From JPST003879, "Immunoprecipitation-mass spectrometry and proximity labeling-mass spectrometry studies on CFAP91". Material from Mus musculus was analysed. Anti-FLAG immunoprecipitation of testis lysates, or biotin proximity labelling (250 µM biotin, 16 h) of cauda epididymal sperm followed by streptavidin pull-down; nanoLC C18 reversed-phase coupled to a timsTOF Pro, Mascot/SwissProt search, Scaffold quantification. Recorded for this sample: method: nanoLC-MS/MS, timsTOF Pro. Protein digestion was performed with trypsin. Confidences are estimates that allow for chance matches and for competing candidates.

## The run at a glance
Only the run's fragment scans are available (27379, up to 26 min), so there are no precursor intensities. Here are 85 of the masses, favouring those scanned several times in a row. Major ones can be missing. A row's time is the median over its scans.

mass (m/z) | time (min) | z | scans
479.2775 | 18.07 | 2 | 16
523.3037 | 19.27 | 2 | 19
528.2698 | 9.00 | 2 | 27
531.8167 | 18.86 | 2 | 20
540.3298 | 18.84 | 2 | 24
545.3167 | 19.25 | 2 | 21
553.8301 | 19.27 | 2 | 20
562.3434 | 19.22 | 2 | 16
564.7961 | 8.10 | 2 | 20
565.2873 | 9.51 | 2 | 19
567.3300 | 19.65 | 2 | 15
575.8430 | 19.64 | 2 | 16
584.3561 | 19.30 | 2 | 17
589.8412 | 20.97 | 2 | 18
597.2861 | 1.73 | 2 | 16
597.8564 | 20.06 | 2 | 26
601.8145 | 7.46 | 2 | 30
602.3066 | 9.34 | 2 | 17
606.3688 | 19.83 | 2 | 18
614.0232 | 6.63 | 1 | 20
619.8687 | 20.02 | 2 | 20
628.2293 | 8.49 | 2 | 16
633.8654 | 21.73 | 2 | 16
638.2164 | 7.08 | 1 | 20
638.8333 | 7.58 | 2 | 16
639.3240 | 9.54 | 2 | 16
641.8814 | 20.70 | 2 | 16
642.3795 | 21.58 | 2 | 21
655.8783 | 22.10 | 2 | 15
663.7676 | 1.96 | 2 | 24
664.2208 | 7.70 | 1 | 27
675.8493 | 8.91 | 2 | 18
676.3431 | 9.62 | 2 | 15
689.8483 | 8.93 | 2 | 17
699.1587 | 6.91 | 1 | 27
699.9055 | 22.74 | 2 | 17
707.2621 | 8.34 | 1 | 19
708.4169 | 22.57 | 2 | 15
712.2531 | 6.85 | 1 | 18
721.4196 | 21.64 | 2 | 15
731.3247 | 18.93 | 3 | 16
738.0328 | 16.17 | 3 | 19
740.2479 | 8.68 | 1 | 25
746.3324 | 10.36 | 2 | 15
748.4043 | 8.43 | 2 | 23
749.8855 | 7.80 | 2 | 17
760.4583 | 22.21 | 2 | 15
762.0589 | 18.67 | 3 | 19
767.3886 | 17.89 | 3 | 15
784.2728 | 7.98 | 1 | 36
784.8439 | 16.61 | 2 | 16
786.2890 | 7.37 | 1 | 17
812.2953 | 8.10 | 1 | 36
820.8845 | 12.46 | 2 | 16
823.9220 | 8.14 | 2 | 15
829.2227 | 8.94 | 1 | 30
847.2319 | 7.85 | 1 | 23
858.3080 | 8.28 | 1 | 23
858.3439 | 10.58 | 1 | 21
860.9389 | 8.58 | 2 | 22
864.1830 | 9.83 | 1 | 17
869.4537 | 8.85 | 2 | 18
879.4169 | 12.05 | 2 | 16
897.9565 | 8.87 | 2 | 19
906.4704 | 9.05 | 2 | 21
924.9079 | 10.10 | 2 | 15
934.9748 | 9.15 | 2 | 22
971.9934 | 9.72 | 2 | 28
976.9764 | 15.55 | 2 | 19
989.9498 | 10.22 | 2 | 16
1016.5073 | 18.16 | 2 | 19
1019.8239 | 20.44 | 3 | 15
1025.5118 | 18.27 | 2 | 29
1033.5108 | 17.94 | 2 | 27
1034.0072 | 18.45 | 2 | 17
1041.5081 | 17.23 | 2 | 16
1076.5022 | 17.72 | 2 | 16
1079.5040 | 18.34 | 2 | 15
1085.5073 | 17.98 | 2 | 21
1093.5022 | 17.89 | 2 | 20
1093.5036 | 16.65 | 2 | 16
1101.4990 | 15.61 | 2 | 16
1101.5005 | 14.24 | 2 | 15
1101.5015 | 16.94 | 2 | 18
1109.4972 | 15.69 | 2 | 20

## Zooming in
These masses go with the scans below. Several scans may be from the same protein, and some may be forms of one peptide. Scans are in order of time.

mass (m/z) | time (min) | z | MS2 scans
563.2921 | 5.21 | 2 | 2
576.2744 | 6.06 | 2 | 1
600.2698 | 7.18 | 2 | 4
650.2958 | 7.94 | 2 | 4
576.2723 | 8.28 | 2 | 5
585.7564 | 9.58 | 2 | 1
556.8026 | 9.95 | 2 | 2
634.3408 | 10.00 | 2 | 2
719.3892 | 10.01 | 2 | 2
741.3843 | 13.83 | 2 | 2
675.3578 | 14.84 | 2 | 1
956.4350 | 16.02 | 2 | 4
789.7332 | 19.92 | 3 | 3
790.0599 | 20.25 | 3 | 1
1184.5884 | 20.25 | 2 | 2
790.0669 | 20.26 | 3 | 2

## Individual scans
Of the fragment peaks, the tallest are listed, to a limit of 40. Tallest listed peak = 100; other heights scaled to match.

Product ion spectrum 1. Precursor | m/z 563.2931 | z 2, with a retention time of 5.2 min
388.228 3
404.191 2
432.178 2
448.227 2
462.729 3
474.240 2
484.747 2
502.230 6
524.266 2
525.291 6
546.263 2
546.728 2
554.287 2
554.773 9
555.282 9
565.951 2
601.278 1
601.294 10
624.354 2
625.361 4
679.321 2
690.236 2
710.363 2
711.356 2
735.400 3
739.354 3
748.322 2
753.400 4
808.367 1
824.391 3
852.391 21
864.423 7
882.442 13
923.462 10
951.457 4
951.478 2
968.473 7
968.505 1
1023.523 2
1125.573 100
Top candidate: SREEVHNVR
Certainty: secure
Not ruled out: none
Protein: Pyruvate dehydrogenase E1 component subunit alpha, testis-specific form, mitochondrial (Pdha2, P35487)
Explained peaks: 1125.573 -> precursor; 852.391 -> b7; 882.442 -> y7; 601.294 -> b5; 554.773 -> precursor-NH3²⁺; 864.423 -> y7-H2O; 502.230 -> b4; 525.291 -> y4; 753.400 -> y6; 951.457 -> b8; 388.228 -> y3; 735.400 -> y6-H2O; 624.354 -> y5; 554.287 -> precursor-H2O²⁺

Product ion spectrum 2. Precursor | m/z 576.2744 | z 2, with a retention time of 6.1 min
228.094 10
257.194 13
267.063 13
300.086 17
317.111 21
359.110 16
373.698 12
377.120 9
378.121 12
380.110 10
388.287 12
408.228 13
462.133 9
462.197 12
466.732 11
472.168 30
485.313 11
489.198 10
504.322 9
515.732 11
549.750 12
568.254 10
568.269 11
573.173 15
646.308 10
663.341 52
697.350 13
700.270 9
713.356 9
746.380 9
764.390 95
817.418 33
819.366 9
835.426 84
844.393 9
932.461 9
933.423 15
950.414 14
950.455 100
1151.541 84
Top candidate: SNDATC[Carbamidomethyl]DIKK
Certainty: secure
Not ruled out: none
Protein: Pyruvate dehydrogenase E1 component subunit alpha, testis-specific form, mitochondrial (Pdha2, P35487)
Explained peaks: 950.455 -> y8; 764.390 -> y6; 835.426 -> y7; 663.341 -> y5; 817.418 -> y7-H2O; 472.168 -> b5-NH3; 317.111 -> b3; 300.086 -> b3-NH3; 933.423 -> y8-NH3; 257.194 -> y2-H2O; 373.698 -> y6-H2O²⁺; 388.287 -> y3; 485.313 -> y4-H2O; 466.732 -> y8-H2O²⁺; 489.198 -> b5; 646.308 -> y5-NH3; 746.380 -> y6-H2O; 932.461 -> y8-H2O

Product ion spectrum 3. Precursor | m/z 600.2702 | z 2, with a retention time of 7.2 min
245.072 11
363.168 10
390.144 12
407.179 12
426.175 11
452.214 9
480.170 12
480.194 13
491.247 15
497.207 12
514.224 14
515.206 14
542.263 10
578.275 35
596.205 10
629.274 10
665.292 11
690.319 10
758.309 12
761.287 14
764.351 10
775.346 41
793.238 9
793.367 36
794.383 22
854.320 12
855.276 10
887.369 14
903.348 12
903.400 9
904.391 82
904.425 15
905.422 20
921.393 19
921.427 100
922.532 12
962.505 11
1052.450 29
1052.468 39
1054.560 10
Top candidate: FMQSQSTDQK
Certainty: secure
Not ruled out: none
Protein: Protein SPATA31F3 (Spata31f3, Q80YD3)
Explained peaks: 921.427 -> y8; 904.391 -> y8-NH3; 1052.468 -> y9; 793.367 -> y7; 578.275 -> y5; 491.247 -> y4; 407.179 -> b3; 390.144 -> b3-NH3; 452.214 -> y8-H2O²⁺

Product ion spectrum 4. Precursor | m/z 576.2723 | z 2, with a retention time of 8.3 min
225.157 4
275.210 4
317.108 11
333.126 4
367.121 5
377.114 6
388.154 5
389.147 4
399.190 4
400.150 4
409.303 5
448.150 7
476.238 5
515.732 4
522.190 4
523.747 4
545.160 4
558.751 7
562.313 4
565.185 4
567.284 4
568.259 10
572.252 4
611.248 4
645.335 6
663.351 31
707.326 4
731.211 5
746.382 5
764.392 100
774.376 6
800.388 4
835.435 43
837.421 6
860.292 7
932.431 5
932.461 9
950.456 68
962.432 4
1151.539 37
Same precursor as scan 2, but 2 min later. Shared peaks include scan 2's b3, y5, y6, y7 and y8.
Top candidate: SNDATC[Carbamidomethyl]DIKK
Certainty: secure
Not ruled out: none
Protein: Pyruvate dehydrogenase E1 component subunit alpha, testis-specific form, mitochondrial (Pdha2, P35487)
Explained peaks: 764.392 -> y6; 950.456 -> y8; 835.435 -> y7; 1151.539 -> precursor; 663.351 -> y5; 317.108 -> b3; 932.461 -> y8-H2O; 448.150 -> DATC[Carbamidomethyl] internal; 860.292 -> b8-NH3; 645.335 -> y5-H2O; 377.114 -> TC[Carbamidomethyl]D internal; 388.154 -> b4; 746.382 -> y6-H2O; 523.747 -> y9-H2O²⁺; 275.210 -> y2; 333.126 -> ATC[Carbamidomethyl] internal; 389.147 -> C[Carbamidomethyl]DI internal

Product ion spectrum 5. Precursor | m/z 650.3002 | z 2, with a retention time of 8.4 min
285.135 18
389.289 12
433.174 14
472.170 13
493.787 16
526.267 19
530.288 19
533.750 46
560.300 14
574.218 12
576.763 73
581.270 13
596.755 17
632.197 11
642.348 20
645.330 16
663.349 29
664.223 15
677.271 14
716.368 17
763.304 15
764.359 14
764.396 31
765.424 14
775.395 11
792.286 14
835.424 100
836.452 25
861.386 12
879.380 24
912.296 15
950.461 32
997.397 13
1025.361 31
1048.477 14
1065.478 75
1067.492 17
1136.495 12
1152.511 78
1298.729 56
Compared with scan 2, this peptide measures about 148.05 Da heavier. Recurring here: scan 2's y5, y6, y7 and y8.
Top candidate: FSN[Deamidated]DATC[Carbamidomethyl]DIKK
Certainty: secure
Not ruled out: none
Protein: Pyruvate dehydrogenase E1 component subunit alpha, testis-specific form, mitochondrial (Pdha2, P35487)
Explained peaks: 835.424 -> y7; 1152.511 -> y10; 1065.478 -> y9; 576.763 -> y10²⁺; 950.461 -> y8; 764.396 -> y6; 663.349 -> y5; 645.330 -> y5-H2O; 912.296 -> b8; 1048.477 -> y9-NH3

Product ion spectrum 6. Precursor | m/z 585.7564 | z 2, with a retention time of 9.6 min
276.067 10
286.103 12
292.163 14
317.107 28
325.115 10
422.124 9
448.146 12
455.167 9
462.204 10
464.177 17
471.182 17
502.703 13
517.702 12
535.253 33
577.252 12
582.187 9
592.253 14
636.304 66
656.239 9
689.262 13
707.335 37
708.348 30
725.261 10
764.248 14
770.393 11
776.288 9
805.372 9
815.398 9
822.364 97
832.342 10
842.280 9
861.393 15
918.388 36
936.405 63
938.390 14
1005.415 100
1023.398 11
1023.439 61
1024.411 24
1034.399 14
Top candidate: FSNDATC[Carbamidomethyl]DIK
Certainty: secure
Not ruled out: none
Protein: Pyruvate dehydrogenase E1 component subunit alpha, testis-specific form, mitochondrial (Pdha2, P35487)
Explained peaks: 822.364 -> y7; 636.304 -> y5; 936.405 -> y8; 1023.439 -> y9; 707.335 -> y6; 918.388 -> y8-H2O; 535.253 -> y4; 317.107 -> SND internal; 1024.411 -> b9; 464.177 -> b4; 448.146 -> DATC[Carbamidomethyl] internal; 577.252 -> precursor-NH3²⁺; 276.067 -> C[Carbamidomethyl]D internal

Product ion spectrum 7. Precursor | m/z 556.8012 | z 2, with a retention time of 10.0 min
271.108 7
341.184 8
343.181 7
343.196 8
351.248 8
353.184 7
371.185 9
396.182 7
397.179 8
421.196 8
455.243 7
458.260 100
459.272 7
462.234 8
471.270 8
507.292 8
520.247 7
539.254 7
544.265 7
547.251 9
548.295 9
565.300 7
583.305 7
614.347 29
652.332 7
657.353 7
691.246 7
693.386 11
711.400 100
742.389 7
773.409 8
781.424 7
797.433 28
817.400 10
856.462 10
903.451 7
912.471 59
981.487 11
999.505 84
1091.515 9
Top candidate: LSGGSPGVPVDK
Certainty: probable
Not ruled out: none
Protein: Monofunctional C1-tetrahydrofolate synthase, mitochondrial (Mthfd1l, Q3V3R1)
Explained peaks: 711.400 -> y7; 458.260 -> y4; 999.505 -> y11; 912.471 -> y10; 614.347 -> y6; 693.386 -> y7-H2O; 981.487 -> y11-H2O; 343.196 -> y3-H2O

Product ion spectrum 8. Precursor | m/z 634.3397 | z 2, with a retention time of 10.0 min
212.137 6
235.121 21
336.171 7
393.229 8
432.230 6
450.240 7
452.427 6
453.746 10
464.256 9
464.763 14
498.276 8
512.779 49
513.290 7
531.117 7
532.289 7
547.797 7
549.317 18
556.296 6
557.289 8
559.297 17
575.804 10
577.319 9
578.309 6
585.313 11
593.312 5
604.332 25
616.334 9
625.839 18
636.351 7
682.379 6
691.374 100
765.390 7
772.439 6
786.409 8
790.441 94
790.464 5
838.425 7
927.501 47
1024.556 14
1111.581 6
Top candidate: VGSPHVSTASAVR
Certainty: secure
Not ruled out: none
Protein: Probable D-lactate dehydrogenase, mitochondrial (Ldhd, Q7TNG8)
Explained peaks: 691.374 -> y7; 790.441 -> y8; 512.779 -> y10²⁺; 927.501 -> y9; 604.332 -> y6; 235.121 -> PH internal; 549.317 -> a6; 559.297 -> b6-H2O; 1024.556 -> y10; 575.804 -> y12-H2O²⁺; 464.256 -> y9²⁺; 577.319 -> b6; 765.390 -> b8; 556.296 -> y11²⁺; 1111.581 -> y11; 772.439 -> y8-H2O

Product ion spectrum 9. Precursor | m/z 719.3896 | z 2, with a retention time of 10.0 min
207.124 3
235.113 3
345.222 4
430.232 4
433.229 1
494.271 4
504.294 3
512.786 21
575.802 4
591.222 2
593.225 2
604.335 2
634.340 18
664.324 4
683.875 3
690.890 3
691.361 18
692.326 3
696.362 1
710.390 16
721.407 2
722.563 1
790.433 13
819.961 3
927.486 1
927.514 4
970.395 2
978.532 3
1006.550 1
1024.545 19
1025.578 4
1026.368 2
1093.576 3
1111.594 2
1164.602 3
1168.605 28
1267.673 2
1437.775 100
Compared with scan 8, this peptide measures about 170.10 Da heavier. Shared peaks include that scan's y6, y7, y8, y9, y10, y10²⁺ and y11.
Top candidate: AVVGSPHVSTASAVR
Certainty: secure
Not ruled out: none
Protein: Probable D-lactate dehydrogenase, mitochondrial (Ldhd, Q7TNG8)
Explained peaks: 1437.775 -> precursor; 1168.605 -> y12; 512.786 -> y10²⁺; 1024.545 -> y10; 691.361 -> y7; 634.340 -> y13²⁺; 710.390 -> precursor-H2O²⁺; 790.433 -> y8; 927.514 -> y9; 345.222 -> y3; 575.802 -> y12-H2O²⁺; 683.875 -> y14²⁺; 1093.576 -> b12; 978.532 -> a11; 1164.602 -> b13; 604.335 -> y6; 1267.673 -> y13; 1111.594 -> y11; 1006.550 -> b11

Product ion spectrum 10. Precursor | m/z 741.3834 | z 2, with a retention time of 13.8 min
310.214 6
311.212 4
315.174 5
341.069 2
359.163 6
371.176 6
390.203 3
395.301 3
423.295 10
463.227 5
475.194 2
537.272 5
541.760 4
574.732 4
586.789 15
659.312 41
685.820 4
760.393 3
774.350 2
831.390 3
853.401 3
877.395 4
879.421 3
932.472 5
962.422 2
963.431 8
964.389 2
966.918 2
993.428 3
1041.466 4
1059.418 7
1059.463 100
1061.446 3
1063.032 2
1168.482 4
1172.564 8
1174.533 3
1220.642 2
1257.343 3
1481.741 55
Top candidate: PVLLPSTDPGQDSR
Certainty: probable
Not ruled out: none
Protein: Tektin-like protein 1 (Tektl1, Q9D4K7)
Explained peaks: 1059.463 -> y10; 659.312 -> y6; 586.789 -> y11²⁺; 423.295 -> b4; 1172.564 -> y11; 359.163 -> y3-H2O; 310.214 -> b3; 1041.466 -> y10-H2O; 395.301 -> a4; 962.422 -> y9; 774.350 -> y7

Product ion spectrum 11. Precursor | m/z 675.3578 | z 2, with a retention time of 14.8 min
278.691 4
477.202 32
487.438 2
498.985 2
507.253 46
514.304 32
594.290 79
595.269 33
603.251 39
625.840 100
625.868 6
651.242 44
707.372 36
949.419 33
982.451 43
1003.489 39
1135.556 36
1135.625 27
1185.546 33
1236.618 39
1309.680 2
Top candidate: LTNSLNISC[Carbamidomethyl]LSK
Certainty: secure
Not ruled out: none
Protein: Dynein regulatory complex protein 11 (Iqca1, Q9CUL5)
Explained peaks: 594.290 -> y5; 507.253 -> y4; 1236.618 -> y11; 1003.489 -> b9; 707.372 -> y6; 1135.556 -> y10

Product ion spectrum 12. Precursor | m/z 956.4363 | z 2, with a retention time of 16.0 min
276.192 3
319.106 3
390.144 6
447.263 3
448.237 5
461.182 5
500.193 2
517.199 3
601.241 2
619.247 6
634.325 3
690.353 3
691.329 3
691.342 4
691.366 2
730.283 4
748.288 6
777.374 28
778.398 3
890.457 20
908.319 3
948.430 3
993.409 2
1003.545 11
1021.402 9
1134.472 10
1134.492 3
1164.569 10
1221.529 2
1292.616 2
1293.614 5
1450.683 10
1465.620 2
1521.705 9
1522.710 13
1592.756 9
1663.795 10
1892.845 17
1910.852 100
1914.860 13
Top candidate: [Carbamidomethyl]-C[Carbamidomethyl]KESGELSEGSEKTSAR
Certainty: outside chance
Not ruled out: none
Protein: Proliferation marker protein Ki-67 (Mki67, E9PVX6), if the peptide is right
Explained peaks: 1164.569 -> y11; 1134.472 -> b10; 619.247 -> b5; 748.288 -> b6; 1293.614 -> y12; 730.283 -> b6-H2O; 778.398 -> y7; 601.241 -> b5-H2O; 691.366 -> y6

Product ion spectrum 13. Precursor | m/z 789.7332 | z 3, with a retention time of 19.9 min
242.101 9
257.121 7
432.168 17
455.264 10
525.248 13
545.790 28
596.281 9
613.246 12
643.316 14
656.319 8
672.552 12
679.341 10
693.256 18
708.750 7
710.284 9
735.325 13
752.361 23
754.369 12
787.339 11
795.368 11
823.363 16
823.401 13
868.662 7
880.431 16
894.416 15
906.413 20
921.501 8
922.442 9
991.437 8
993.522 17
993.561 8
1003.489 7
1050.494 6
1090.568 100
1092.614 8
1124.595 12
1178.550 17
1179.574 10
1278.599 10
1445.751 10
Top candidate: NFYGGNGIVGAQVPLGAGVAFAC[Carbamidomethyl]K
Certainty: secure
Not ruled out: none
Protein: Pyruvate dehydrogenase E1 component subunit alpha, testis-specific form, mitochondrial (Pdha2, P35487)
Explained peaks: 1090.568 -> y11; 545.790 -> y11²⁺; 752.361 -> y7; 693.256 -> b7-NH3; 1178.550 -> b12; 993.522 -> y10; 880.431 -> y9; 823.363 -> b8; 525.248 -> y4; 823.401 -> y8; 1445.751 -> y15; 710.284 -> b7; 596.281 -> y5; 922.442 -> b9; 257.121 -> GAQ internal; 1050.494 -> b11

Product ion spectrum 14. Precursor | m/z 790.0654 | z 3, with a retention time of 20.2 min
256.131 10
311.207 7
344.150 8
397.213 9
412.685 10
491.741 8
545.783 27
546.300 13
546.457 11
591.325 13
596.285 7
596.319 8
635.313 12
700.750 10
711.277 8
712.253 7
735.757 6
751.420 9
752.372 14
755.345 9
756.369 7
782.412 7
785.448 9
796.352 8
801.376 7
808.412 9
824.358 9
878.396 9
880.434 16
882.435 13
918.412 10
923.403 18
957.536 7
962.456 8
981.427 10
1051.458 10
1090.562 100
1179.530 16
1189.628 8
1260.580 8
Against scan 13, the neutral mass is about 1.00 Da heavier. Shared peaks include that scan's y5, y7, y9, y11 and y11²⁺. Moved by the same mass: scan 13's b7 to 711.277, b8 to 824.358, b12 to 1179.530.
Top candidate: NFYGGN[Deamidated]GIVGAQVPLGAGVAFAC[Carbamidomethyl]K
Certainty: favoured
Not ruled out: N[Deamidated]FYGGNGIVGAQVPLGAGVAFAC[Carbamidomethyl]K, outside chance
Localization is not certain.
Protein: Pyruvate dehydrogenase E1 component subunit alpha, testis-specific form, mitochondrial (Pdha2, P35487)
Explained peaks, taking the likeliest candidate: 1090.562 -> y11; 545.783 -> y11²⁺; 923.403 -> b9; 1179.530 -> b12; 880.434 -> y9; 752.372 -> y7; 1051.458 -> b11; 824.358 -> b8; 1260.580 -> b13-H2O; 711.277 -> b7; 1189.628 -> y12; 596.285 -> y5

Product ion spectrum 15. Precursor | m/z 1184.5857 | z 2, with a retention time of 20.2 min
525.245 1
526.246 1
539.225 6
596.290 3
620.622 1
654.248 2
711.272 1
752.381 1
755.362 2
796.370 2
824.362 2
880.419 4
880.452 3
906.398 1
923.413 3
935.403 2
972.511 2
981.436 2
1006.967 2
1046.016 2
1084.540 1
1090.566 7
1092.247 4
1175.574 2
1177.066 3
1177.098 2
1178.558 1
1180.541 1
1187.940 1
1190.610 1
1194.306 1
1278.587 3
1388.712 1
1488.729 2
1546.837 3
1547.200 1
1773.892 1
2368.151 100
Relative to scan 13, the neutral mass is about 0.98 Da heavier. The peaks in common include that scan's y4, y5, y9 and y11. Shifted by that mass: scan 13's b7 to 711.272, b9 to 923.413.
Top candidate: NFYGGN[Deamidated]GIVGAQVPLGAGVAFAC[Carbamidomethyl]K
Certainty: secure
Not ruled out: none
Protein: Pyruvate dehydrogenase E1 component subunit alpha, testis-specific form, mitochondrial (Pdha2, P35487)
Explained peaks: 2368.151 -> precursor; 1090.566 -> y11; 539.225 -> b5; 880.419 -> y9; 923.413 -> b9; 1278.587 -> b13; 596.290 -> y5; 972.511 -> y21²⁺; 1488.729 -> b15; 654.248 -> b6; 1175.574 -> precursor-H2O²⁺; 824.362 -> b8; 906.398 -> b9-NH3; 752.381 -> y7; 1388.712 -> y14; 525.245 -> y4; 711.272 -> b7

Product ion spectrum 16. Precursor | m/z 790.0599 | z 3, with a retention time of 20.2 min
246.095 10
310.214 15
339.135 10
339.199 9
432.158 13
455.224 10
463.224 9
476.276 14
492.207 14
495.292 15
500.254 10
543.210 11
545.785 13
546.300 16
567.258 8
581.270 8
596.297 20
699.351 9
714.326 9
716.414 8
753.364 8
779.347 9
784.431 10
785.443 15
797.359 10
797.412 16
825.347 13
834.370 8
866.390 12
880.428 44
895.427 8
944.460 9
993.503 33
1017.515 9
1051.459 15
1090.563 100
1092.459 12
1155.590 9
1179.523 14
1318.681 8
Top candidate: NFYGGN[Deamidated]GIVGAQVPLGAGVAFAC[Carbamidomethyl]K
Certainty: uncertain
Not ruled out: N[Deamidated]FYGGNGIVGAQVPLGAGVAFAC[Carbamidomethyl]K, outside chance; NFYGGNGIVGAQ[Deamidated]VPLGAGVAFAC[Carbamidomethyl]K, outside chance
Localization is not certain.
Protein: Pyruvate dehydrogenase E1 component subunit alpha, testis-specific form, mitochondrial (Pdha2, P35487), if the peptide is right
Explained peaks, taking the likeliest candidate: 1090.563 -> y11; 880.428 -> y9; 993.503 -> y10; 596.297 -> y5; 1051.459 -> b11; 495.292 -> PLGAGV internal; 1179.523 -> b12; 545.785 -> y11²⁺; 339.199 -> PLGA internal

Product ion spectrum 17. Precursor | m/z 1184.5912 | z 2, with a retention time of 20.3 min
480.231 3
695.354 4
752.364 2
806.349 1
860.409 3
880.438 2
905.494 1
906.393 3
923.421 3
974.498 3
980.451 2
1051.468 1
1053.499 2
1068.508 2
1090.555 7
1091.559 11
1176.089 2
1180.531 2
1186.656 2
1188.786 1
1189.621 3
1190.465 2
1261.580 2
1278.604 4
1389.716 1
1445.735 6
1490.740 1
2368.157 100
The same precursor as scan 15 and at about the same time. The peaks in common include scan 15's b9, b13, y7, y9 and y11.
Top candidate: NFYGGN[Deamidated]GIVGAQVPLGAGVAFAC[Carbamidomethyl]K
Certainty: favoured
Not ruled out: N[Deamidated]FYGGNGIVGAQVPLGAGVAFAC[Carbamidomethyl]K, outside chance
Localization is not certain.
Protein: Pyruvate dehydrogenase E1 component subunit alpha, testis-specific form, mitochondrial (Pdha2, P35487)
Explained peaks, taking the likeliest candidate: 2368.157 -> precursor; 1090.555 -> y11; 1445.735 -> y15; 695.354 -> y6; 1278.604 -> b13; 1189.621 -> y12; 906.393 -> b9-NH3; 923.421 -> b9; 752.364 -> y7; 980.451 -> b10; 1176.089 -> precursor-NH3²⁺; 1261.580 -> b13-NH3; 880.438 -> y9; 1051.468 -> b11; 806.349 -> b8-H2O

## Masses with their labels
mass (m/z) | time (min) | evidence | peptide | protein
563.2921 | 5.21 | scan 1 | SREEVHNVR | Pdha2
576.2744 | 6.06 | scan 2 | SNDATC[Carbamidomethyl]DIKK | Pdha2
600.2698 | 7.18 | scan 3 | FMQSQSTDQK | Spata31f3
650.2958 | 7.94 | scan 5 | FSN[Deamidated]DATC[Carbamidomethyl]DIKK | Pdha2
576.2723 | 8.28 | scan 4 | SNDATC[Carbamidomethyl]DIKK | Pdha2
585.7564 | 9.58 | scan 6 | FSNDATC[Carbamidomethyl]DIK | Pdha2
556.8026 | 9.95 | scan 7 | LSGGSPGVPVDK | Mthfd1l
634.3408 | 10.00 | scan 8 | VGSPHVSTASAVR | Ldhd
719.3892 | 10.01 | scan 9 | AVVGSPHVSTASAVR | Ldhd
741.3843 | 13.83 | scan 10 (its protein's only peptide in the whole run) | PVLLPSTDPGQDSR | Tektl1 (rests on one peptide)
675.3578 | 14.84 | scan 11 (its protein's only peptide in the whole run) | LTNSLNISC[Carbamidomethyl]LSK | Iqca1 (rests on one peptide)
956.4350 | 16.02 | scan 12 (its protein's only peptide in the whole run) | [Carbamidomethyl]-C[Carbamidomethyl]KESGELSEGSEKTSAR (only a guess) | Mki67, if the peptide is right (rests on one peptide)
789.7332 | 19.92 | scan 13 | NFYGGNGIVGAQVPLGAGVAFAC[Carbamidomethyl]K | Pdha2
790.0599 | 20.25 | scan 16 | NFYGGN[Deamidated]GIVGAQVPLGAGVAFAC[Carbamidomethyl]K (only a guess) | Pdha2, if the peptide is right
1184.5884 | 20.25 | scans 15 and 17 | NFYGGN[Deamidated]GIVGAQVPLGAGVAFAC[Carbamidomethyl]K | Pdha2
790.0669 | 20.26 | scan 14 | NFYGGN[Deamidated]GIVGAQVPLGAGVAFAC[Carbamidomethyl]K (site uncertain) | Pdha2

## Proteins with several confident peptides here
- Scans 1, 2, 4, 5, 6, 13, 14, 15 and 17: 5 peptides of Pyruvate dehydrogenase E1 component subunit alpha, testis-specific form, mitochondrial (Pdha2, P35487). These scans cover residues 31-41, 160-183 and 304-312 of its 391 residues. Scan 16 may belong here too.
- Scans 8 and 9: 2 peptides of Probable D-lactate dehydrogenase, mitochondrial (Ldhd, Q7TNG8). These scans cover residues 37-51 of its 484 residues.